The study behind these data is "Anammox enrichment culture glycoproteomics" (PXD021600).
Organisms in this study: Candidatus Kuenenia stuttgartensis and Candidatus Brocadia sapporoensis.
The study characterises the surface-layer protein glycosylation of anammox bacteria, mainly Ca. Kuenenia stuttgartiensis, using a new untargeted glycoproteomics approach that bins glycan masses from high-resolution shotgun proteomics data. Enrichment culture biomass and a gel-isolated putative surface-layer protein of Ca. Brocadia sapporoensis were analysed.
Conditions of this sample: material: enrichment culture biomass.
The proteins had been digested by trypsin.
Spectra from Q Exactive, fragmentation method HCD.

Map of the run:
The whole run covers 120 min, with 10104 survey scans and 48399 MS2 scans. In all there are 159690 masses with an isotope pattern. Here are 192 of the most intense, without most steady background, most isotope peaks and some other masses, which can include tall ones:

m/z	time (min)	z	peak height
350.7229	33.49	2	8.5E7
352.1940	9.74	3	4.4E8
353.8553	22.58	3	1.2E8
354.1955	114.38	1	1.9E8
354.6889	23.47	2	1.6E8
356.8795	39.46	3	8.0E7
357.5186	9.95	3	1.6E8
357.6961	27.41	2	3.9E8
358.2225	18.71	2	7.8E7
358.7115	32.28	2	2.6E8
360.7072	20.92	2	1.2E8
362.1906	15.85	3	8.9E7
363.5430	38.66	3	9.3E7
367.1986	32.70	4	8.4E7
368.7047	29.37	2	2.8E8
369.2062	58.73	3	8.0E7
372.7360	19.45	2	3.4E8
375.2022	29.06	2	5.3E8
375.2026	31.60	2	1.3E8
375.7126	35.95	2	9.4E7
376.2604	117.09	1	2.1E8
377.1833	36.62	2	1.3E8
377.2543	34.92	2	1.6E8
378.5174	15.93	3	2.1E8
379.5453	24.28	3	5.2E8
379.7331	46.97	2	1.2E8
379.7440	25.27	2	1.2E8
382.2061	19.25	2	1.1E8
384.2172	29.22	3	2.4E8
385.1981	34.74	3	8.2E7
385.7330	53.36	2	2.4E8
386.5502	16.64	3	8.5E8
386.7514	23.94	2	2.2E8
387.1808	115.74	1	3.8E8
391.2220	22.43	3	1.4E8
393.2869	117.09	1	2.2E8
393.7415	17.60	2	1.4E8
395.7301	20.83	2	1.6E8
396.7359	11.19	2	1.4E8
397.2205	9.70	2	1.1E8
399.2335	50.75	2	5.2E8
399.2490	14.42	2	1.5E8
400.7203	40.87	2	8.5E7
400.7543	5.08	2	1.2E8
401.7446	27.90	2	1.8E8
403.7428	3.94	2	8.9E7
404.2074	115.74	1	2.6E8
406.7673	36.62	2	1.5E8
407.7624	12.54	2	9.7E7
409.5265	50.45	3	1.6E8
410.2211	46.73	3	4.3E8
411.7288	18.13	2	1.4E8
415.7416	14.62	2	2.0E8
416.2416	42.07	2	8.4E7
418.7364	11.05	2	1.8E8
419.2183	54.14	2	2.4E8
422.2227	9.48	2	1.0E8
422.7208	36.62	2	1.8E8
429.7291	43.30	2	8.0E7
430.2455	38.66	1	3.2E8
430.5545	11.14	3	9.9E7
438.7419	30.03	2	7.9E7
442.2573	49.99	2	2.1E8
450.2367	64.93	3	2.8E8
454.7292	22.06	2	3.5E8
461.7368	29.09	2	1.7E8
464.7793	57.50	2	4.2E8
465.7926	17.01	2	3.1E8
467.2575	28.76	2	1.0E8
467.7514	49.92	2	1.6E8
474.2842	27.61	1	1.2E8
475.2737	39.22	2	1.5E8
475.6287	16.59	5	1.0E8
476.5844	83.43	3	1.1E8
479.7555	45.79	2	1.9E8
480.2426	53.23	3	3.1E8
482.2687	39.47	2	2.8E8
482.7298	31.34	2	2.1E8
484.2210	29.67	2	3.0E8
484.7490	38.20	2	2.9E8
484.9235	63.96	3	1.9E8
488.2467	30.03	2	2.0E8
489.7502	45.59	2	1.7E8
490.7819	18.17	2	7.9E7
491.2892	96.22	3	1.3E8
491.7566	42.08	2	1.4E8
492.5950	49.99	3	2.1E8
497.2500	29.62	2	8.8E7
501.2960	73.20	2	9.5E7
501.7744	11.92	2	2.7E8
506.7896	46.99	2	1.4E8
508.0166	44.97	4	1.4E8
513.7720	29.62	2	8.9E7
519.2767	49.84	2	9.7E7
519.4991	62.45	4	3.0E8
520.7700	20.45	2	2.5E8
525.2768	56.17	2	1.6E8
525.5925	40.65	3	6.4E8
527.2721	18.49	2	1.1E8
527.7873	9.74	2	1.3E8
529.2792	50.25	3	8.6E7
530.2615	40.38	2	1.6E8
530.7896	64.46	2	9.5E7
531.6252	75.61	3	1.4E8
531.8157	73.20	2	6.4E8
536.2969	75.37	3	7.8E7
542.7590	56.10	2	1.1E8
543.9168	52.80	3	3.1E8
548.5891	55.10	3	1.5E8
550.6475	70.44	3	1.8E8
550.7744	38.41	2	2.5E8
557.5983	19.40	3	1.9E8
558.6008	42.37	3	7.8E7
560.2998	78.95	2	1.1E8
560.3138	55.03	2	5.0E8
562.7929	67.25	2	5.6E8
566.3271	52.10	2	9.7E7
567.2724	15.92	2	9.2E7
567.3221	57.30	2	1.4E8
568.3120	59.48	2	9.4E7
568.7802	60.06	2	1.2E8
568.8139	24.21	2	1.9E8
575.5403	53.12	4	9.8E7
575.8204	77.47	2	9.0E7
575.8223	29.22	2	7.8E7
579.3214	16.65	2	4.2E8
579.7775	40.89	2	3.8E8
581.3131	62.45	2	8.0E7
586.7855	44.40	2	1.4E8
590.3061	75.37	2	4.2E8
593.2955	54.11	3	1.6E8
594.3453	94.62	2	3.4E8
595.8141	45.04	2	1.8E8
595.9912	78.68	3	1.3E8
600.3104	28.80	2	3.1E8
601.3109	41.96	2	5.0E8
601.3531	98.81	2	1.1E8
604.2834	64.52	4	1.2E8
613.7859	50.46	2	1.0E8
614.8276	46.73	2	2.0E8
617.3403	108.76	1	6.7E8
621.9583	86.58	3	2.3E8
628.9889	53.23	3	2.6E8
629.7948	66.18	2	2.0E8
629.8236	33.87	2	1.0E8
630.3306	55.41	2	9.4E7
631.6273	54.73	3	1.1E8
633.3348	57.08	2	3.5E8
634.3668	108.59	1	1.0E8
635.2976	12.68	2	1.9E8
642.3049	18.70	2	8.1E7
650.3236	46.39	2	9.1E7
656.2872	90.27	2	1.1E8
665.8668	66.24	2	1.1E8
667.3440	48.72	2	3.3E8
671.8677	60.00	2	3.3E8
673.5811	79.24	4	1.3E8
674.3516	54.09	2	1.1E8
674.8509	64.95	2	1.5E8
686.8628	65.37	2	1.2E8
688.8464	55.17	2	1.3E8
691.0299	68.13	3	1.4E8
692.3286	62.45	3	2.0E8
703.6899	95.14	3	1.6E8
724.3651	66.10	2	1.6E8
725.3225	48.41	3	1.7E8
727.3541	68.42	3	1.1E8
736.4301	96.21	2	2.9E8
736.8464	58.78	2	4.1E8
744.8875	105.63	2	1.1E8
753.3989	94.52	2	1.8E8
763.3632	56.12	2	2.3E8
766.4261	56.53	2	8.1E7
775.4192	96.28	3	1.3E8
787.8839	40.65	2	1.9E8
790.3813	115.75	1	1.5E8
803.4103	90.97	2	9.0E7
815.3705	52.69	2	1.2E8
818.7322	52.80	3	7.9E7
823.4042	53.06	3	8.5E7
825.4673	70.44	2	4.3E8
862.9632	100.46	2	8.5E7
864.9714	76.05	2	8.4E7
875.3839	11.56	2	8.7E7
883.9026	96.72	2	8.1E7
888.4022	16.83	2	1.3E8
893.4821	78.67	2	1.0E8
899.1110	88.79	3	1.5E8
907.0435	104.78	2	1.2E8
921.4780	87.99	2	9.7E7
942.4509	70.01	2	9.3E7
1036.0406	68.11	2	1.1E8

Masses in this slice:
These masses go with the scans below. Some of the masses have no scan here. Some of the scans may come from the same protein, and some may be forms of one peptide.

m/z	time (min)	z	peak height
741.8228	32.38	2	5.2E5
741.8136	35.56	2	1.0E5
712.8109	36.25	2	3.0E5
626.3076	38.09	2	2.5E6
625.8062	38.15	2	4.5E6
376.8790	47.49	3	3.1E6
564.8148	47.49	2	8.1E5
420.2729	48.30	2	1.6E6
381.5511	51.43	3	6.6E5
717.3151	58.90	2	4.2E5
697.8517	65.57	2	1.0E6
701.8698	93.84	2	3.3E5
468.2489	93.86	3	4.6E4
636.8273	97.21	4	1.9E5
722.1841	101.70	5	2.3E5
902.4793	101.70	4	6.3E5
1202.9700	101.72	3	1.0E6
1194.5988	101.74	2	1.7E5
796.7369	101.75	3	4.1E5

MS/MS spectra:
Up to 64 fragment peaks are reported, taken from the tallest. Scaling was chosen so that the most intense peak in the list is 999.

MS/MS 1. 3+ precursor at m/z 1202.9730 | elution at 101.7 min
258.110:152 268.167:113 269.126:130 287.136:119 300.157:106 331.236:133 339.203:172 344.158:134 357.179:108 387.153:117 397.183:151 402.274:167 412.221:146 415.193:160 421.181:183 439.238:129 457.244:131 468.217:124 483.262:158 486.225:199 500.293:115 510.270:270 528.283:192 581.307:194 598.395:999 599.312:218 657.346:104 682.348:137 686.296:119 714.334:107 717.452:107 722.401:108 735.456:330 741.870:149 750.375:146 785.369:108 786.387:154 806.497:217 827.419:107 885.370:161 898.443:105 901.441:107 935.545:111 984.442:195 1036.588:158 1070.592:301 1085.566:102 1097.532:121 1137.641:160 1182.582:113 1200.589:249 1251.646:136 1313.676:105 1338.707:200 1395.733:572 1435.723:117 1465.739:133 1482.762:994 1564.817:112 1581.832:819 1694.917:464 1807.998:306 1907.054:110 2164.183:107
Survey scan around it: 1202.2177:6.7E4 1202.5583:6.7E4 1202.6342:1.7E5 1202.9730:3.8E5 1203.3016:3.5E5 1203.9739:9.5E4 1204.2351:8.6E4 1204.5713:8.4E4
Potential peptides:
- AALGSGAATNSLADIEGAEVLIVSGSNTTEAHPVAALK picked at isotope +1 [99%]
From: Formate dehydrogenase (fdhA_2, A0A2C9CJD0, Kuenenia stuttgartiensis)
Marked peaks:
258.110 152 int. EGA
268.167 113 int. PVA
269.126 130 int. ATN-H2O
287.136 119 int. ATN
300.157 106 int. LAD
331.236 133 y3+
339.203 172 int. PVAA
344.158 134 unknown
357.179 108 int. GAEV
387.153 117 int. EGAE
397.183 151 unknown
402.274 167 y4+
412.221 146 unknown
415.193 160 unknown
421.181 183 unknown
439.238 129 b6-H2O+
457.244 131 b6+
468.217 124 unknown
483.262 158 unknown
486.225 199 unknown
500.293 115 unknown
510.270 270 b7-H2O+
528.283 192 b7+
581.307 194 b8-H2O+
598.395 999 y6+
599.312 218 b8+
657.346 104 unknown
682.348 137 b9-H2O+
686.296 119 unknown
714.334 107 unknown
717.452 107 unknown
722.401 108 unknown
735.456 330 y7+
741.870 149 unknown
750.375 146 unknown
785.369 108 unknown
786.387 154 unknown
806.497 217 y8+
827.419 107 unknown
885.370 161 unknown
898.443 105 unknown
901.441 107 b11+
935.545 111 y9+
984.442 195 unknown
1036.588 158 y10+
1070.592 301 unknown
1085.566 102 b13+
1097.532 121 unknown
1137.641 160 y11+
1182.582 113 b14-H2O+
1200.589 249 b14+
1251.646 136 unknown
1313.676 105 b15+
1338.707 200 y13+
1395.733 572 y14+
1435.723 117 unknown
1465.739 133 y15-NH3+
1482.762 994 y15+
1564.817 112 y16-NH3+
1581.832 819 y16+
1694.917 464 y17+
1807.998 306 y18+
1907.054 110 y19+
2164.183 107 y22+

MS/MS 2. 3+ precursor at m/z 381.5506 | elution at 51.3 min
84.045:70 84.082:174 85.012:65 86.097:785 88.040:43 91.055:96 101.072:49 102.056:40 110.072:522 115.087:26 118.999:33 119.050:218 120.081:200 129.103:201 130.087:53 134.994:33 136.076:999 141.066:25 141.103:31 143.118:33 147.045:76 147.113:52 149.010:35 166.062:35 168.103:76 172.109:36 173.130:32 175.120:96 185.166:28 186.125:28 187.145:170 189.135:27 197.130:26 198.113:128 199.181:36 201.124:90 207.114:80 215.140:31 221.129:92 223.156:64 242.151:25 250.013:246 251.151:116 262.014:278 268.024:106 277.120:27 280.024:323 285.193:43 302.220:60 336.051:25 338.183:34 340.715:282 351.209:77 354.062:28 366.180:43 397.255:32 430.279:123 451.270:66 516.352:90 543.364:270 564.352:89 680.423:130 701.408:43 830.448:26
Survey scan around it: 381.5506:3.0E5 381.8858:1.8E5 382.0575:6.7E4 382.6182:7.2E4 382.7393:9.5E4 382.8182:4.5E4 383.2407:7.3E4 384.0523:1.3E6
Potential peptides:
- YADIHLQLR(me) [90%]
From: Formate dehydrogenase (fdhA_2, A0A2C9CJD0, Kuenenia stuttgartiensis)
Marked peaks:
84.045 70 Imm-Q-NH3
84.082 174 unknown
85.012 65 unknown
86.097 785 Imm-L/I
88.040 43 Imm-D
91.055 96 unknown
101.072 49 Imm-Q
102.056 40 unknown
110.072 522 Imm-H
115.087 26 unknown
118.999 33 unknown
119.050 218 unknown
120.081 200 unknown
129.103 201 unknown
130.087 53 unknown
134.994 33 unknown
136.076 999 Imm-Y
141.066 25 unknown
141.103 31 unknown
143.118 33 unknown
147.045 76 unknown
147.113 52 unknown
149.010 35 unknown
166.062 35 unknown
168.103 76 unknown
172.109 36 y1-NH3+
173.130 32 unknown
175.120 96 unknown
185.166 28 unknown
186.125 28 unknown
187.145 170 unknown
189.135 27 y1+
197.130 26 unknown
198.113 128 unknown
199.181 36 unknown
201.124 90 unknown
207.114 80 a2+
215.140 31 unknown
221.129 92 unknown
223.156 64 int. IH-CO
242.151 25 int. LQ
250.013 246 unknown
251.151 116 int. IH
262.014 278 unknown
268.024 106 unknown
277.120 27 unknown
280.024 323 unknown
285.193 43 y2-NH3+
302.220 60 y2+
336.051 25 unknown
338.183 34 unknown
340.715 282 y5++
351.209 77 unknown
354.062 28 unknown
366.180 43 int. DIH
397.255 32 y6++
430.279 123 y3+
451.270 66 unknown
516.352 90 unknown
543.364 270 y4+
564.352 89 unknown
680.423 130 y5+
701.408 43 unknown
830.448 26 unknown

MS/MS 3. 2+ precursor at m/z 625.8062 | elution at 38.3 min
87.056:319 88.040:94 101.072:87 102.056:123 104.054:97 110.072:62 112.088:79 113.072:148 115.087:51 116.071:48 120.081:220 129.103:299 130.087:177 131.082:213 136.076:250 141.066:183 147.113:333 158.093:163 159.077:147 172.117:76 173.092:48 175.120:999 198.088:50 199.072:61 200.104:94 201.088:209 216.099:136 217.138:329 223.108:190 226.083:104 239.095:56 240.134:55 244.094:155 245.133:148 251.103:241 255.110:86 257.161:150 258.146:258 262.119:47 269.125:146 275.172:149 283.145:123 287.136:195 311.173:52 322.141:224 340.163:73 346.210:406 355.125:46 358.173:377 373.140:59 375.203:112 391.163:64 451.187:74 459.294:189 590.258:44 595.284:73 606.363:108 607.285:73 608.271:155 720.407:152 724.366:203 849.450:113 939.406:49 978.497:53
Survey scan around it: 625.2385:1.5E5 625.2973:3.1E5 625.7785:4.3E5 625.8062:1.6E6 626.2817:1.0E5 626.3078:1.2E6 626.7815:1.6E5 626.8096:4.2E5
Potential peptides:
- GTNEENFLAQK [99%]
From: Formate dehydrogenase (fdhA_2, A0A2C9CJD0, Kuenenia stuttgartiensis)
Marked peaks:
87.056 319 Imm-N
88.040 94 unknown
101.072 87 Imm-Q
102.056 123 Imm-E
104.054 97 unknown
110.072 62 unknown
112.088 79 unknown
113.072 148 unknown
115.087 51 unknown
116.071 48 unknown
120.081 220 Imm-F
129.103 299 y1-H2O+
130.087 177 y1-NH3+
131.082 213 a2+
136.076 250 unknown
141.066 183 b2-H2O+
147.113 333 y1+
158.093 163 unknown
159.077 147 b2+
172.117 76 unknown
173.092 48 unknown
175.120 999 unknown
198.088 50 unknown
199.072 61 unknown
200.104 94 unknown
201.088 209 unknown
216.099 136 unknown
217.138 329 unknown
223.108 190 unknown
226.083 104 unknown
239.095 56 unknown
240.134 55 unknown
244.094 155 unknown
245.133 148 unknown
251.103 241 unknown
255.110 86 b3-H2O+
257.161 150 y2-H2O+
258.146 258 y2-NH3+
262.119 47 unknown
269.125 146 unknown
275.172 149 y2+
283.145 123 unknown
287.136 195 unknown
311.173 52 unknown
322.141 224 unknown
340.163 73 unknown
346.210 406 y3+
355.125 46 int. NEE-H2O
358.173 377 unknown
373.140 59 int. NEE
375.203 112 int. NFL
391.163 64 int. ENF
451.187 74 unknown
459.294 189 y4+
590.258 44 unknown
595.284 73 unknown
606.363 108 y5+
607.285 73 unknown
608.271 155 unknown
720.407 152 y6+
724.366 203 unknown
849.450 113 y7+
939.406 49 unknown
978.497 53 y8+

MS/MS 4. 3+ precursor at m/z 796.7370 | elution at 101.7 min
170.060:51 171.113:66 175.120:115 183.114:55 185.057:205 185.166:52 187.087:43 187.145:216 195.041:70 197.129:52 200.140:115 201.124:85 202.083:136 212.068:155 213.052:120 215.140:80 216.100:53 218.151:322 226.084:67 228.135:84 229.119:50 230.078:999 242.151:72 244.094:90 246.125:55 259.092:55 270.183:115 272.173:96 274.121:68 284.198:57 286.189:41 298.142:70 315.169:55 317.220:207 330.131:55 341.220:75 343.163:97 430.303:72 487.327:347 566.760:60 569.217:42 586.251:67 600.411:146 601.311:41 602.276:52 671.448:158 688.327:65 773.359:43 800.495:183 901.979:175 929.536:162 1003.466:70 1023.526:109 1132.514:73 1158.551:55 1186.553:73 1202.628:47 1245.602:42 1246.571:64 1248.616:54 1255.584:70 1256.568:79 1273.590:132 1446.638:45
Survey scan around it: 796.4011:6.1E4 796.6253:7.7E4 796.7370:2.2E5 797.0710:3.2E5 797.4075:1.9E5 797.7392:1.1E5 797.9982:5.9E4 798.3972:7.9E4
Potential peptides:
- DNINEPFREASWEEAIGLVAK [99%]
From: Formate dehydrogenase (fdhA_2, A0A2C9CJD0, Kuenenia stuttgartiensis)
Marked peaks:
170.060 51 unknown
171.113 66 int. IG
175.120 115 unknown
183.114 55 unknown
185.057 205 unknown
185.166 52 unknown
187.087 43 unknown
187.145 216 unknown
195.041 70 unknown
197.129 52 unknown
200.140 115 y2-H2O+
201.124 85 y2-NH3+
202.083 136 a2+
212.068 155 b2-H2O+
213.052 120 b2-NH3+
215.140 80 unknown
216.100 53 int. NE-CO
218.151 322 y2+
226.084 67 int. NE-H2O
228.135 84 int. NI
229.119 50 unknown
230.078 999 b2+
242.151 72 int. AIG
244.094 90 int. NE
246.125 55 int. SW-CO
259.092 55 int. EE
270.183 115 int. GLV
272.173 96 unknown
274.121 68 int. SW
284.198 57 int. IGL
286.189 41 unknown
298.142 70 unknown
315.169 55 a3+
317.220 207 y3+
330.131 55 int. EEA
341.220 75 int. GLVA
343.163 97 b3+
430.303 72 y4+
487.327 347 y5+
566.760 60 unknown
569.217 42 b5-NH3+
586.251 67 b5+
600.411 146 y6+
601.311 41 int. PFREA
602.276 52 unknown
671.448 158 y7+
688.327 65 unknown
773.359 43 unknown
800.495 183 y8+
901.979 175 y16++
929.536 162 y9+
1003.466 70 unknown
1023.526 109 y18++
1132.514 73 unknown
1158.551 55 unknown
1186.553 73 b10+
1202.628 47 unknown
1245.602 42 unknown
1246.571 64 unknown
1248.616 54 unknown
1255.584 70 b11-H2O+
1256.568 79 b11-NH3+
1273.590 132 b11+
1446.638 45 unknown

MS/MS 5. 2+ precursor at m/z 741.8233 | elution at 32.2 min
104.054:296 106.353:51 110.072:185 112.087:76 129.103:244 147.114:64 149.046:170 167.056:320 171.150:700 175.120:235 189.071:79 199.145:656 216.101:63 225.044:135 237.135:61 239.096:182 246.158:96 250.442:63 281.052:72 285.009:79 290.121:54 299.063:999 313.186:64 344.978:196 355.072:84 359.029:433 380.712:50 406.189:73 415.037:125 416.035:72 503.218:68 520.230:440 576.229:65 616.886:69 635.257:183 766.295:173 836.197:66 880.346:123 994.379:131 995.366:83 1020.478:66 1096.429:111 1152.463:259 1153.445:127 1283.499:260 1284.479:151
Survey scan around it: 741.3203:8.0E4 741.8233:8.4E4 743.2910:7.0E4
Potential peptides:
- VVMGTNNMDNC(cam)AR picked at isotope +1 [98%]
From: Formate dehydrogenase (fdhA_2, A0A2C9CJD0, Kuenenia stuttgartiensis)
Marked peaks:
104.054 296 Imm-M
106.353 51 unknown
110.072 185 unknown
112.087 76 Imm-R-NH3
129.103 244 unknown
147.114 64 unknown
149.046 170 unknown
167.056 320 unknown
171.150 700 a2+
175.120 235 y1+
189.071 79 int. MG
199.145 656 b2+
216.101 63 unknown
225.044 135 unknown
237.135 61 unknown
239.096 182 unknown
246.158 96 y2+
250.442 63 unknown
281.052 72 unknown
285.009 79 unknown
290.121 54 int. MGT
299.063 999 unknown
313.186 64 unknown
344.978 196 unknown
355.072 84 unknown
359.029 433 unknown
380.712 50 unknown
406.189 73 y3+
415.037 125 unknown
416.035 72 unknown
503.218 68 unknown
520.230 440 y4+
576.229 65 unknown
616.886 69 unknown
635.257 183 y5+
766.295 173 y6+
836.197 66 unknown
880.346 123 y7+
994.379 131 y8+
995.366 83 unknown
1020.478 66 unknown
1096.429 111 unknown
1152.463 259 y10+
1153.445 127 unknown
1283.499 260 y11+
1284.479 151 unknown

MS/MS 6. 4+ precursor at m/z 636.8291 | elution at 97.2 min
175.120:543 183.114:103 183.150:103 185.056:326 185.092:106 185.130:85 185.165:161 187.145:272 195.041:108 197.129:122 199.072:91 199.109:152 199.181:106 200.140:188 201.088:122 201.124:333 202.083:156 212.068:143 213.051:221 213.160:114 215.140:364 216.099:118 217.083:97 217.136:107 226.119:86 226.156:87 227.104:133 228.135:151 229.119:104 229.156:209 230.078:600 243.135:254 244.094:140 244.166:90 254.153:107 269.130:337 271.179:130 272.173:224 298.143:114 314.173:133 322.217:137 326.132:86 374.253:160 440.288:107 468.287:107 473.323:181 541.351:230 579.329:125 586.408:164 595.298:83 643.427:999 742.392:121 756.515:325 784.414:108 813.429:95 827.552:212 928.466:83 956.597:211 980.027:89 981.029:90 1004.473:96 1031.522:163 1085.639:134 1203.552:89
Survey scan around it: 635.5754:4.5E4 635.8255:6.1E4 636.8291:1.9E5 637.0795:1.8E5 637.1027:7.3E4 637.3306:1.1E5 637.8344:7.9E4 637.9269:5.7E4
Relative to scan 4, the neutral mass is about 156.10 Da heavier. Recurring here: that scan's b2+. Moved by the same mass: scan 4's y2+ to 374.253 (y3+ here), y3+ to 473.323 (y4+ here), y4+ to 586.408 (y5+ here), y5+ to 643.427 (y6+ here), y6+ to 756.515 (y7+ here).
Potential peptides:
- DNINEPFREASWEEAIGLVAKR [99%]
From: Formate dehydrogenase (fdhA_2, A0A2C9CJD0, Kuenenia stuttgartiensis)
Marked peaks:
175.120 543 y1+
183.114 103 unknown
183.150 103 unknown
185.056 326 unknown
185.092 106 unknown
185.130 85 unknown
185.165 161 unknown
187.145 272 unknown
195.041 108 unknown
197.129 122 unknown
199.072 91 unknown
199.109 152 unknown
199.181 106 unknown
200.140 188 unknown
201.088 122 unknown
201.124 333 unknown
202.083 156 a2+
212.068 143 b2-H2O+
213.051 221 b2-NH3+
213.160 114 unknown
215.140 364 unknown
216.099 118 unknown
217.083 97 unknown
217.136 107 unknown
226.119 86 unknown
226.156 87 unknown
227.104 133 unknown
228.135 151 unknown
229.119 104 unknown
229.156 209 unknown
230.078 600 b2+
243.135 254 unknown
244.094 140 unknown
244.166 90 unknown
254.153 107 unknown
269.130 337 unknown
271.179 130 unknown
272.173 224 unknown
298.143 114 unknown
314.173 133 int. EAI
322.217 137 y6++
326.132 86 unknown
374.253 160 y3+
440.288 107 unknown
468.287 107 unknown
473.323 181 y4+
541.351 230 unknown
579.329 125 unknown
586.408 164 y5+
595.298 83 unknown
643.427 999 y6+
742.392 121 unknown
756.515 325 y7+
784.414 108 unknown
813.429 95 unknown
827.552 212 y8+
928.466 83 unknown
956.597 211 y9+
980.027 89 y17++
981.029 90 unknown
1004.473 96 unknown
1031.522 163 unknown
1085.639 134 y10+
1203.552 89 unknown

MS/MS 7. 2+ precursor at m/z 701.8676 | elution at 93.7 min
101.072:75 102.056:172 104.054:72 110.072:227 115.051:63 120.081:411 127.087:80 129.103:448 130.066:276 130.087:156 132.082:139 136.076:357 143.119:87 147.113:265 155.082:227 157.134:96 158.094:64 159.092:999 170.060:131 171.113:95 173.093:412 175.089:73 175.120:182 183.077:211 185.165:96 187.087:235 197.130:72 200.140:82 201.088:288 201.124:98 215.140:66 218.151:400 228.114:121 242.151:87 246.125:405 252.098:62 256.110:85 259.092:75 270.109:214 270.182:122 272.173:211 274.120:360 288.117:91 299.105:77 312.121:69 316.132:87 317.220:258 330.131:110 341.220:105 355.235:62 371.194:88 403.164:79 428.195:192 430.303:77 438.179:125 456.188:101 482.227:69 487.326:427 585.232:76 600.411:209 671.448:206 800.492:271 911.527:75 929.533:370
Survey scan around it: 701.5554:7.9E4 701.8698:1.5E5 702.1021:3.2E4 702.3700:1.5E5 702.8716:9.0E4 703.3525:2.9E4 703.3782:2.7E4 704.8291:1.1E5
Compared with scan 4, this peptide measures about 985.47 Da lighter. Shared peaks include scan 4's y2+, y3+, y4+, y5+, y6+, y7+, y8+ and y9+. Shifted by that mass: scan 4's b10+ to 201.088 (b2+ here), b11+ to 288.117 (b3+ here).
Potential peptides:
- EASWEEAIGLVAK [99%]
From: Formate dehydrogenase (fdhA_2, A0A2C9CJD0, Kuenenia stuttgartiensis)
Marked peaks:
101.072 75 unknown
102.056 172 a1+
104.054 72 unknown
110.072 227 unknown
115.051 63 unknown
120.081 411 unknown
127.087 80 unknown
129.103 448 y1-H2O+
130.066 276 unknown
130.087 156 y1-NH3+
132.082 139 unknown
136.076 357 unknown
143.119 87 int. IG-CO
147.113 265 y1+
155.082 227 unknown
157.134 96 unknown
158.094 64 unknown
159.092 999 Imm-W
170.060 131 unknown
171.113 95 int. IG
173.093 412 a2+
175.089 73 unknown
175.120 182 unknown
183.077 211 b2-H2O+
185.165 96 unknown
187.087 235 unknown
197.130 72 unknown
200.140 82 y2-H2O+
201.088 288 b2+
201.124 98 y2-NH3+
215.140 66 unknown
218.151 400 y2+
228.114 121 unknown
242.151 87 int. AIG
246.125 405 int. SW-CO
252.098 62 unknown
256.110 85 int. SW-H2O
259.092 75 int. EE
270.109 214 b3-H2O+
270.182 122 int. GLV
272.173 211 unknown
274.120 360 int. SW
288.117 91 b3+
299.105 77 unknown
312.121 69 int. EEA-H2O
316.132 87 int. WE
317.220 258 y3+
330.131 110 int. EEA
341.220 105 int. GLVA
355.235 62 int. AIGL
371.194 88 int. EAIG
403.164 79 int. SWE
428.195 192 unknown
430.303 77 y4+
438.179 125 unknown
456.188 101 b4-H2O+
482.227 69 unknown
487.326 427 y5+
585.232 76 b5-H2O+
600.411 209 y6+
671.448 206 y7+
800.492 271 y8+
911.527 75 y9-H2O+
929.533 370 y9+

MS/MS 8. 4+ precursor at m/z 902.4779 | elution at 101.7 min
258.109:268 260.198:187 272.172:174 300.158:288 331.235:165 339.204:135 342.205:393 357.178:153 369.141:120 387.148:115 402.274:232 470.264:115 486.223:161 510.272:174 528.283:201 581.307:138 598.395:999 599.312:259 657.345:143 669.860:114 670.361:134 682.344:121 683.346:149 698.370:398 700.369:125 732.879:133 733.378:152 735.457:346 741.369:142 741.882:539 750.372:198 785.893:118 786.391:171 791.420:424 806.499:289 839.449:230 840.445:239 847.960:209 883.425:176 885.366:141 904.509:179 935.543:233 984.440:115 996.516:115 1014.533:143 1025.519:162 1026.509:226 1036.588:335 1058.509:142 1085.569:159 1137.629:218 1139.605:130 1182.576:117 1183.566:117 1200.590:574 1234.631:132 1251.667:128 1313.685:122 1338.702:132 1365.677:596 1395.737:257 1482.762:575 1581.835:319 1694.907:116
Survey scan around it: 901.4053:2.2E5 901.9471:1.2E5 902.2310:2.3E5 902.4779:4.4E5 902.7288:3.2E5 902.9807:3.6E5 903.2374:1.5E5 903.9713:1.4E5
Potential peptides:
- AALGSGAATNSLADIEGAEVLIVSGSNTTEAHPVAALK picked at isotope +1 [99%]
From: Formate dehydrogenase (fdhA_2, A0A2C9CJD0, Kuenenia stuttgartiensis)
Marked peaks:
258.109 268 int. EGA
260.198 187 y2+
272.172 174 unknown
300.158 288 int. LAD
331.235 165 y3+
339.204 135 int. PVAA
342.205 393 int. EVL
357.178 153 int. GAEV
369.141 120 unknown
387.148 115 unknown
402.274 232 y4+
470.264 115 unknown
486.223 161 unknown
510.272 174 b7-H2O+
528.283 201 b7+
581.307 138 b8-H2O+
598.395 999 y6+
599.312 259 b8+
657.345 143 unknown
669.860 114 y13++
670.361 134 y13++ isotope
682.344 121 b9-H2O+
683.346 149 b9-H2O+ isotope
698.370 398 y14++
700.369 125 b9+
732.879 133 y15-H2O++
733.378 152 y15-NH3++
735.457 346 y7+
741.369 142 unknown
741.882 539 y15++
750.372 198 unknown
785.893 118 unknown
786.391 171 unknown
791.420 424 y16++
806.499 289 y8+
839.449 230 y17-NH3++
840.445 239 unknown
847.960 209 y17++
883.425 176 b11-H2O+
885.366 141 unknown
904.509 179 y18++
935.543 233 y9+
984.440 115 unknown
996.516 115 b12-H2O+
1014.533 143 b12+
1025.519 162 unknown
1026.509 226 unknown
1036.588 335 y10+
1058.509 142 unknown
1085.569 159 b13+
1137.629 218 y11+
1139.605 130 unknown
1182.576 117 b14-H2O+
1183.566 117 b14-NH3+
1200.590 574 b14+
1234.631 132 y12-NH3+
1251.667 128 y12+
1313.685 122 b15+
1338.702 132 y13+
1365.677 596 unknown
1395.737 257 y14+
1482.762 575 y15+
1581.835 319 y16+
1694.907 116 y17+

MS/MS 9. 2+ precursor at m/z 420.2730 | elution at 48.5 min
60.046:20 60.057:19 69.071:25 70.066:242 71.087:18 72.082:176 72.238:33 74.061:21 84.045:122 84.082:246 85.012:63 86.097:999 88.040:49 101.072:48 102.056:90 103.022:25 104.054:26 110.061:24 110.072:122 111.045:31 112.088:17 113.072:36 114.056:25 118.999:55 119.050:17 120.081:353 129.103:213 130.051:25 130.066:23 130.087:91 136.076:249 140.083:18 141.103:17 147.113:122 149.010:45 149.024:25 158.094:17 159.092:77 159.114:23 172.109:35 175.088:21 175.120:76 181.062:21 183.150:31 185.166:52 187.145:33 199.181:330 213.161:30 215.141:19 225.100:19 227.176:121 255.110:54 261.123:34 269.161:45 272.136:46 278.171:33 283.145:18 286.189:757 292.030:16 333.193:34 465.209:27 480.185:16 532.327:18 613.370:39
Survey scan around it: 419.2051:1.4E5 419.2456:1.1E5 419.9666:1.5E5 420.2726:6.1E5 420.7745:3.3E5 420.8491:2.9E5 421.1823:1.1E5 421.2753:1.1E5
Potential peptides: no peptide assigned

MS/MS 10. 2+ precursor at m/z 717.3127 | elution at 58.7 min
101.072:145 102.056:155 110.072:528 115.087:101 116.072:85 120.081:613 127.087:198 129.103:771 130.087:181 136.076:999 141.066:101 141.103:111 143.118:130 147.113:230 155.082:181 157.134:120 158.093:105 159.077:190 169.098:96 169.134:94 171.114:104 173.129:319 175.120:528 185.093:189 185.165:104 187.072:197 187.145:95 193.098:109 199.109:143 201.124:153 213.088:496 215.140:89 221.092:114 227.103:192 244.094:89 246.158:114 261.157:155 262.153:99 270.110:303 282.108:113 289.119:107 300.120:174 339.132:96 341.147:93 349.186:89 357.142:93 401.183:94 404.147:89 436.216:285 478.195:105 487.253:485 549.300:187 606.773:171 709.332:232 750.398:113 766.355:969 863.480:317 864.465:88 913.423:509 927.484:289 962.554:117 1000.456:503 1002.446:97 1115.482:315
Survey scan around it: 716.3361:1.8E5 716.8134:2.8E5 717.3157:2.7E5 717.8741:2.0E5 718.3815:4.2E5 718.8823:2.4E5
Potential peptides:
- YGPDSFGC(cam)LSSSR picked at isotope +1 [99%]
From: Formate dehydrogenase (fdhA_2, A0A2C9CJD0, Kuenenia stuttgartiensis)
Marked peaks:
101.072 145 unknown
102.056 155 unknown
110.072 528 unknown
115.087 101 unknown
116.072 85 unknown
120.081 613 Imm-F
127.087 198 int. GP-CO
129.103 771 unknown
130.087 181 unknown
136.076 999 Imm-Y
141.066 101 unknown
141.103 111 unknown
143.118 130 unknown
147.113 230 unknown
155.082 181 int. GP
157.134 120 unknown
158.093 105 y1-NH3+
159.077 190 unknown
169.098 96 unknown
169.134 94 unknown
171.114 104 unknown
173.129 319 int. LS-CO
175.120 528 y1+
185.093 189 int. PD-CO
185.165 104 unknown
187.072 197 unknown
187.145 95 unknown
193.098 109 a2+
199.109 143 unknown
201.124 153 int. LS
213.088 496 int. PD
215.140 89 unknown
221.092 114 b2+
227.103 192 unknown
244.094 89 unknown
246.158 114 unknown
261.157 155 unknown
262.153 99 y2+
270.110 303 int. GPD
282.108 113 int. PDS-H2O
289.119 107 unknown
300.120 174 int. PDS
339.132 96 unknown
341.147 93 unknown
349.186 89 y3+
357.142 93 int. GPDS
401.183 94 unknown
404.147 89 unknown
436.216 285 y4+
478.195 105 unknown
487.253 485 unknown
549.300 187 y5+
606.773 171 y11++
709.332 232 y6+
750.398 113 unknown
766.355 969 y7+
863.480 317 unknown
864.465 88 unknown
913.423 509 y8+
927.484 289 unknown
962.554 117 unknown
1000.456 503 y9+
1002.446 97 unknown
1115.482 315 y10+

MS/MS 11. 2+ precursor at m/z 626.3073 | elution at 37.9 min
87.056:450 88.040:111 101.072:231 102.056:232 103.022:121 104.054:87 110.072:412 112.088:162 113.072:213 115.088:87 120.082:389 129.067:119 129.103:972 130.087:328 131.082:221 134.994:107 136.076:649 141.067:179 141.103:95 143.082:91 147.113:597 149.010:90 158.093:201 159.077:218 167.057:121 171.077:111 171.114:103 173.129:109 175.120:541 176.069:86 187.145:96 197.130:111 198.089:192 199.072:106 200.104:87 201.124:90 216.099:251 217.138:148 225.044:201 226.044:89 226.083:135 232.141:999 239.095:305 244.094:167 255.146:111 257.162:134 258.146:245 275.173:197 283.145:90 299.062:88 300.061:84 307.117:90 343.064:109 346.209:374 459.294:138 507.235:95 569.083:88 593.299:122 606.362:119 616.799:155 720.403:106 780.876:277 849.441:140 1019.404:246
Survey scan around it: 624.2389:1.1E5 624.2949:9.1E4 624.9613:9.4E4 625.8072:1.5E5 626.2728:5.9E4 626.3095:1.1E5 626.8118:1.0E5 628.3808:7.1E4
Potential peptides:
- GTNEENFLAQK picked at isotope +1 [98%]
From: Formate dehydrogenase (fdhA_2, A0A2C9CJD0, Kuenenia stuttgartiensis)
Marked peaks:
87.056 450 Imm-N
88.040 111 unknown
101.072 231 Imm-Q
102.056 232 Imm-E
103.022 121 unknown
104.054 87 unknown
110.072 412 unknown
112.088 162 unknown
113.072 213 unknown
115.088 87 unknown
120.082 389 Imm-F
129.067 119 unknown
129.103 972 y1-H2O+
130.087 328 y1-NH3+
131.082 221 a2+
134.994 107 unknown
136.076 649 unknown
141.067 179 b2-H2O+
141.103 95 unknown
143.082 91 unknown
147.113 597 y1+
149.010 90 unknown
158.093 201 unknown
159.077 218 b2+
167.057 121 unknown
171.077 111 unknown
171.114 103 unknown
173.129 109 unknown
175.120 541 unknown
176.069 86 unknown
187.145 96 unknown
197.130 111 unknown
198.089 192 unknown
199.072 106 unknown
200.104 87 unknown
201.124 90 unknown
216.099 251 unknown
217.138 148 unknown
225.044 201 unknown
226.044 89 unknown
226.083 135 unknown
232.141 999 unknown
239.095 305 unknown
244.094 167 unknown
255.146 111 unknown
257.162 134 y2-H2O+
258.146 245 y2-NH3+
275.173 197 y2+
283.145 90 unknown
299.062 88 unknown
300.061 84 unknown
307.117 90 unknown
343.064 109 unknown
346.209 374 y3+
459.294 138 y4+
507.235 95 unknown
569.083 88 unknown
593.299 122 unknown
606.362 119 y5+
616.799 155 prec-H2O++
720.403 106 y6+
780.876 277 unknown
849.441 140 unknown
1019.404 246 unknown

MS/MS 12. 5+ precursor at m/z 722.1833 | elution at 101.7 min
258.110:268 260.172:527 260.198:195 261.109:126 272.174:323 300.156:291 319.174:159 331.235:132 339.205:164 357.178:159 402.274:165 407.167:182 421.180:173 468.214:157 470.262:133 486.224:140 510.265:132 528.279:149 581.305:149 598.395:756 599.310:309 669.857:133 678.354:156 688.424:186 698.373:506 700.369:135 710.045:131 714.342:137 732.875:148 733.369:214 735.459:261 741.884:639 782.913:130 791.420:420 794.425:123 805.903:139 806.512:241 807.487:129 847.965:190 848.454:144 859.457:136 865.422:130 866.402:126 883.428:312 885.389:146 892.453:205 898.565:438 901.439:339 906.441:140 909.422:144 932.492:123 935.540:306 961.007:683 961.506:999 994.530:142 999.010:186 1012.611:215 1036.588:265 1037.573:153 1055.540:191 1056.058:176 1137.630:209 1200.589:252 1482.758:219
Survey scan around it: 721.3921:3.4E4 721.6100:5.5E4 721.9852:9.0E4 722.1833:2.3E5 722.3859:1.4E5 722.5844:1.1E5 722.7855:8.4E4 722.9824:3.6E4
Potential peptides:
- AALGSGAATNSLADIEGAEVLIVSGSNTTEAHPVAALK picked at isotope +1 [90%]
From: Formate dehydrogenase (fdhA_2, A0A2C9CJD0, Kuenenia stuttgartiensis)
Marked peaks:
258.110 268 int. EGA
260.172 527 unknown
260.198 195 y2+
261.109 126 unknown
272.174 323 unknown
300.156 291 int. LAD
319.174 159 unknown
331.235 132 y3+
339.205 164 int. PVAA
357.178 159 int. GAEV
402.274 165 y4+
407.167 182 unknown
421.180 173 unknown
468.214 157 unknown
470.262 133 unknown
486.224 140 unknown
510.265 132 b7-H2O+
528.279 149 b7+
581.305 149 b8-H2O+
598.395 756 y6+
599.310 309 b8+
669.857 133 y13++
678.354 156 unknown
688.424 186 unknown
698.373 506 y14++
700.369 135 b9+
710.045 131 unknown
714.342 137 unknown
732.875 148 y15-H2O++
733.369 214 y15-NH3++
735.459 261 y7+
741.884 639 y15++
782.913 130 y16-NH3++
791.420 420 y16++
794.425 123 unknown
805.903 139 unknown
806.512 241 unknown
807.487 129 unknown
847.965 190 y17++
848.454 144 unknown
859.457 136 unknown
865.422 130 unknown
866.402 126 unknown
883.428 312 b11-H2O+
885.389 146 unknown
892.453 205 unknown
898.565 438 unknown
901.439 339 b11+
906.441 140 unknown
909.422 144 unknown
932.492 123 unknown
935.540 306 y9+
961.007 683 unknown
961.506 999 unknown
994.530 142 unknown
999.010 186 unknown
1012.611 215 unknown
1036.588 265 y10+
1037.573 153 unknown
1055.540 191 unknown
1056.058 176 unknown
1137.630 209 y11+
1200.589 252 b14+
1482.758 219 y15+

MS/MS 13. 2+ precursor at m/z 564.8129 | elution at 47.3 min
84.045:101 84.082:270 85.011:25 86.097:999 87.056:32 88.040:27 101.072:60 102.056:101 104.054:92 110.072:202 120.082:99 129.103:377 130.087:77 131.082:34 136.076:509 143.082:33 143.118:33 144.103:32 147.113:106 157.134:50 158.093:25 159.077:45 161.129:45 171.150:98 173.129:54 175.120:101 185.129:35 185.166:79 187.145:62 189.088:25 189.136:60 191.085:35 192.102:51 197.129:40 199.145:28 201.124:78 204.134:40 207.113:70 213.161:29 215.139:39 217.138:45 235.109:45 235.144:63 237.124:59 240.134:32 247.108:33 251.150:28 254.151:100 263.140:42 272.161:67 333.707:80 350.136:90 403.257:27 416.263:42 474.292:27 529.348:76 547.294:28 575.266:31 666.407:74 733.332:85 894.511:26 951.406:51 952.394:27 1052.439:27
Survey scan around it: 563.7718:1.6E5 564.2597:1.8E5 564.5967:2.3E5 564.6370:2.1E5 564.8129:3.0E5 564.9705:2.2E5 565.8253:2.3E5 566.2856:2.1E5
Compared with scan 2, the neutral mass is about 14.02 Da lighter. Moved by the same mass, divided by the ion's charge: that scan's y1+ to 175.120, y3+ to 416.263, y4+ to 529.348, y5+ to 666.407, y5++ to 333.707.
Potential peptides:
- YADIHLQLR [99%]
From: Formate dehydrogenase (fdhA_2, A0A2C9CJD0, Kuenenia stuttgartiensis)
Marked peaks:
84.045 101 Imm-Q-NH3
84.082 270 unknown
85.011 25 unknown
86.097 999 Imm-L/I
87.056 32 unknown
88.040 27 Imm-D
101.072 60 Imm-Q
102.056 101 unknown
104.054 92 unknown
110.072 202 Imm-H
120.082 99 unknown
129.103 377 unknown
130.087 77 unknown
131.082 34 unknown
136.076 509 Imm-Y
143.082 33 unknown
143.118 33 unknown
144.103 32 unknown
147.113 106 unknown
157.134 50 unknown
158.093 25 y1-NH3+
159.077 45 unknown
161.129 45 unknown
171.150 98 unknown
173.129 54 unknown
175.120 101 y1+
185.129 35 unknown
185.166 79 unknown
187.145 62 unknown
189.088 25 unknown
189.136 60 unknown
191.085 35 unknown
192.102 51 unknown
197.129 40 unknown
199.145 28 unknown
201.124 78 unknown
204.134 40 unknown
207.113 70 a2+
213.161 29 unknown
215.139 39 unknown
217.138 45 unknown
235.109 45 b2+
235.144 63 unknown
237.124 59 unknown
240.134 32 unknown
247.108 33 unknown
251.150 28 int. IH
254.151 100 unknown
263.140 42 unknown
272.161 67 unknown
333.707 80 y5++
350.136 90 b3+
403.257 27 unknown
416.263 42 y3+
474.292 27 unknown
529.348 76 y4+
547.294 28 unknown
575.266 31 unknown
666.407 74 y5+
733.332 85 unknown
894.511 26 y7+
951.406 51 unknown
952.394 27 unknown
1052.439 27 unknown

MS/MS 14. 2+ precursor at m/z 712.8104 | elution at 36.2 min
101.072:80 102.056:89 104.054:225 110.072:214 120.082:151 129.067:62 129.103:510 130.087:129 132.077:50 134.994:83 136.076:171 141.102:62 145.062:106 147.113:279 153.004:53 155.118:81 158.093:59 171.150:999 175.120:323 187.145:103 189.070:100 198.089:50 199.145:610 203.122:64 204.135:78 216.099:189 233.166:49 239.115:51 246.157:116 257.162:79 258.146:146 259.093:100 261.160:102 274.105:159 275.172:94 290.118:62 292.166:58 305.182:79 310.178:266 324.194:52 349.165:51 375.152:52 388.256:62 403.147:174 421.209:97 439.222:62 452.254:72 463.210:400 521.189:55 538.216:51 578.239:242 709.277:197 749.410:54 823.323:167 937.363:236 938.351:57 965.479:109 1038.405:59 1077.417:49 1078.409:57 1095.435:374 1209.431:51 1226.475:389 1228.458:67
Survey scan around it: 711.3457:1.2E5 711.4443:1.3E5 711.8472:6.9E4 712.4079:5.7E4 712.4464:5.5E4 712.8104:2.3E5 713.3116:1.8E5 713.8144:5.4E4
Potential peptides:
- VVMGTNNMDNCAR [99%]
From: Formate dehydrogenase (fdhA_2, A0A2C9CJD0, Kuenenia stuttgartiensis)
Marked peaks:
101.072 80 unknown
102.056 89 unknown
104.054 225 Imm-M
110.072 214 unknown
120.082 151 unknown
129.067 62 unknown
129.103 510 unknown
130.087 129 unknown
132.077 50 unknown
134.994 83 unknown
136.076 171 unknown
141.102 62 unknown
145.062 106 unknown
147.113 279 unknown
153.004 53 unknown
155.118 81 unknown
158.093 59 y1-NH3+
171.150 999 a2+
175.120 323 y1+
187.145 103 unknown
189.070 100 int. MG
198.089 50 int. TN-H2O
199.145 610 b2+
203.122 64 unknown
204.135 78 unknown
216.099 189 int. TN
233.166 49 unknown
239.115 51 unknown
246.157 116 y2+
257.162 79 unknown
258.146 146 unknown
259.093 100 unknown
261.160 102 unknown
274.105 159 unknown
275.172 94 unknown
290.118 62 int. MGT
292.166 58 unknown
305.182 79 unknown
310.178 266 unknown
324.194 52 unknown
349.165 51 y3+
375.152 52 unknown
388.256 62 unknown
403.147 174 unknown
421.209 97 unknown
439.222 62 unknown
452.254 72 unknown
463.210 400 y4+
521.189 55 unknown
538.216 51 unknown
578.239 242 y5+
709.277 197 y6+
749.410 54 unknown
823.323 167 y7+
937.363 236 y8+
938.351 57 unknown
965.479 109 unknown
1038.405 59 y9+
1077.417 49 y10-H2O+
1078.409 57 y10-NH3+
1095.435 374 y10+
1209.431 51 unknown
1226.475 389 y11+
1228.458 67 unknown

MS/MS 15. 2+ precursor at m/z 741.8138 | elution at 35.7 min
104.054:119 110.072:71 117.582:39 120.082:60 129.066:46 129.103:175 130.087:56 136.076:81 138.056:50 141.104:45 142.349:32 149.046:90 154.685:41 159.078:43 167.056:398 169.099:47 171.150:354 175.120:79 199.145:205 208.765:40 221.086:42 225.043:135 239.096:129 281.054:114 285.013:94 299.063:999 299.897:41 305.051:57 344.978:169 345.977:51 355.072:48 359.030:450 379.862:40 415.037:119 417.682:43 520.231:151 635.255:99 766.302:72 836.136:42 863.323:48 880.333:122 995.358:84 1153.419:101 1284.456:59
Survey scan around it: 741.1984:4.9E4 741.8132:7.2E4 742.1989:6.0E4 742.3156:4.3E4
Against scan 14, this peptide measures about 58.01 Da heavier. The peaks in common include that scan's b2+ and y1+. Shifted by that mass: scan 14's y8+ to 995.358, y10+ to 1153.419, y11+ to 1284.456.
Potential peptides:
- VVMGTN(deam)NMDNC(cam)AR [98%]
From: Formate dehydrogenase (fdhA_2, A0A2C9CJD0, Kuenenia stuttgartiensis)
Marked peaks:
104.054 119 Imm-M
110.072 71 unknown
117.582 39 unknown
120.082 60 unknown
129.066 46 unknown
129.103 175 unknown
130.087 56 unknown
136.076 81 unknown
138.056 50 unknown
141.104 45 unknown
142.349 32 unknown
149.046 90 unknown
154.685 41 unknown
159.078 43 unknown
167.056 398 unknown
169.099 47 unknown
171.150 354 a2+
175.120 79 y1+
199.145 205 b2+
208.765 40 unknown
221.086 42 unknown
225.043 135 unknown
239.096 129 unknown
281.054 114 unknown
285.013 94 unknown
299.063 999 unknown
299.897 41 unknown
305.051 57 unknown
344.978 169 unknown
345.977 51 unknown
355.072 48 unknown
359.030 450 unknown
379.862 40 unknown
415.037 119 unknown
417.682 43 unknown
520.231 151 y4+
635.255 99 y5+
766.302 72 y6+
836.136 42 unknown
863.323 48 y7-NH3+
880.333 122 y7+
995.358 84 y8+
1153.419 101 y10+
1284.456 59 y11+

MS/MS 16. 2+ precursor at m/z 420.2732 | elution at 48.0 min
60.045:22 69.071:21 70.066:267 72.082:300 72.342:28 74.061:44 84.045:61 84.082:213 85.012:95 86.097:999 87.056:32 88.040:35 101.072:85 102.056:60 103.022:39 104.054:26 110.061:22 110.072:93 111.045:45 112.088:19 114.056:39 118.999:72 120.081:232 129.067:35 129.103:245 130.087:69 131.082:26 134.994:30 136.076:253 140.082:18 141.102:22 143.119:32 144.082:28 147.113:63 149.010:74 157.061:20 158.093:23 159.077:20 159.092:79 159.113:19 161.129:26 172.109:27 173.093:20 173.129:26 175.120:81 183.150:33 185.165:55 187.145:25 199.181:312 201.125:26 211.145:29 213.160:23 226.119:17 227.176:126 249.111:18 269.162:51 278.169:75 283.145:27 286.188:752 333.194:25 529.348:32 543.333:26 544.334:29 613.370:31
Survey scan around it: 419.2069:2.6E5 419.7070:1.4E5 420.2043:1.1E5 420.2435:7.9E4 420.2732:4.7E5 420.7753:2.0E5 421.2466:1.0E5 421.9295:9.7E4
Potential peptides: no confident match

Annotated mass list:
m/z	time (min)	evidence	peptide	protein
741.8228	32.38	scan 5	VVMGTNNMDNC(cam)AR picked at isotope +1	Formate dehydrogenase (A0A2C9CJD0)
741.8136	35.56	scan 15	VVMGTN(deam)NMDNC(cam)AR	Formate dehydrogenase (A0A2C9CJD0)
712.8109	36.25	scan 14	VVMGTNNMDNCAR	Formate dehydrogenase (A0A2C9CJD0)
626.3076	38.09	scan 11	GTNEENFLAQK picked at isotope +1	Formate dehydrogenase (A0A2C9CJD0)
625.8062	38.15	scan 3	GTNEENFLAQK	Formate dehydrogenase (A0A2C9CJD0)
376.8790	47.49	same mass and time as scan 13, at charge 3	YADIHLQLR	Formate dehydrogenase (A0A2C9CJD0)
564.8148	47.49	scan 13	YADIHLQLR	Formate dehydrogenase (A0A2C9CJD0)
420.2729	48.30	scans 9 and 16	unassigned	-
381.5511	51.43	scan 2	YADIHLQLR(me)	Formate dehydrogenase (A0A2C9CJD0)
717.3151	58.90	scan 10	YGPDSFGC(cam)LSSSR picked at isotope +1	Formate dehydrogenase (A0A2C9CJD0)
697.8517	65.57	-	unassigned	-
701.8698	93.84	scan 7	EASWEEAIGLVAK	Formate dehydrogenase (A0A2C9CJD0)
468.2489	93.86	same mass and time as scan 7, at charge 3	EASWEEAIGLVAK	Formate dehydrogenase (A0A2C9CJD0)
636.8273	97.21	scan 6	DNINEPFREASWEEAIGLVAKR	Formate dehydrogenase (A0A2C9CJD0)
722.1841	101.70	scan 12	AALGSGAATNSLADIEGAEVLIVSGSNTTEAHPVAALK picked at isotope +1	Formate dehydrogenase (A0A2C9CJD0)
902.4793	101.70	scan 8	AALGSGAATNSLADIEGAEVLIVSGSNTTEAHPVAALK picked at isotope +1	Formate dehydrogenase (A0A2C9CJD0)
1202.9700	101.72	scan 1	AALGSGAATNSLADIEGAEVLIVSGSNTTEAHPVAALK picked at isotope +1	Formate dehydrogenase (A0A2C9CJD0)
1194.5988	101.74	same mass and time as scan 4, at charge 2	DNINEPFREASWEEAIGLVAK	Formate dehydrogenase (A0A2C9CJD0)
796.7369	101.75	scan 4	DNINEPFREASWEEAIGLVAK	Formate dehydrogenase (A0A2C9CJD0)

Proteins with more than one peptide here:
- Scans 1, 2, 3, 4, 5, 6, 7, 8, 10, 11, 12, 13, 14 and 15: 8 peptides of Formate dehydrogenase (fdhA_2, A0A2C9CJD0, Kuenenia stuttgartiensis). These scans cover residues 283-304, 312-335, 339-351, 363-400 and 425-433 of its 896 residues.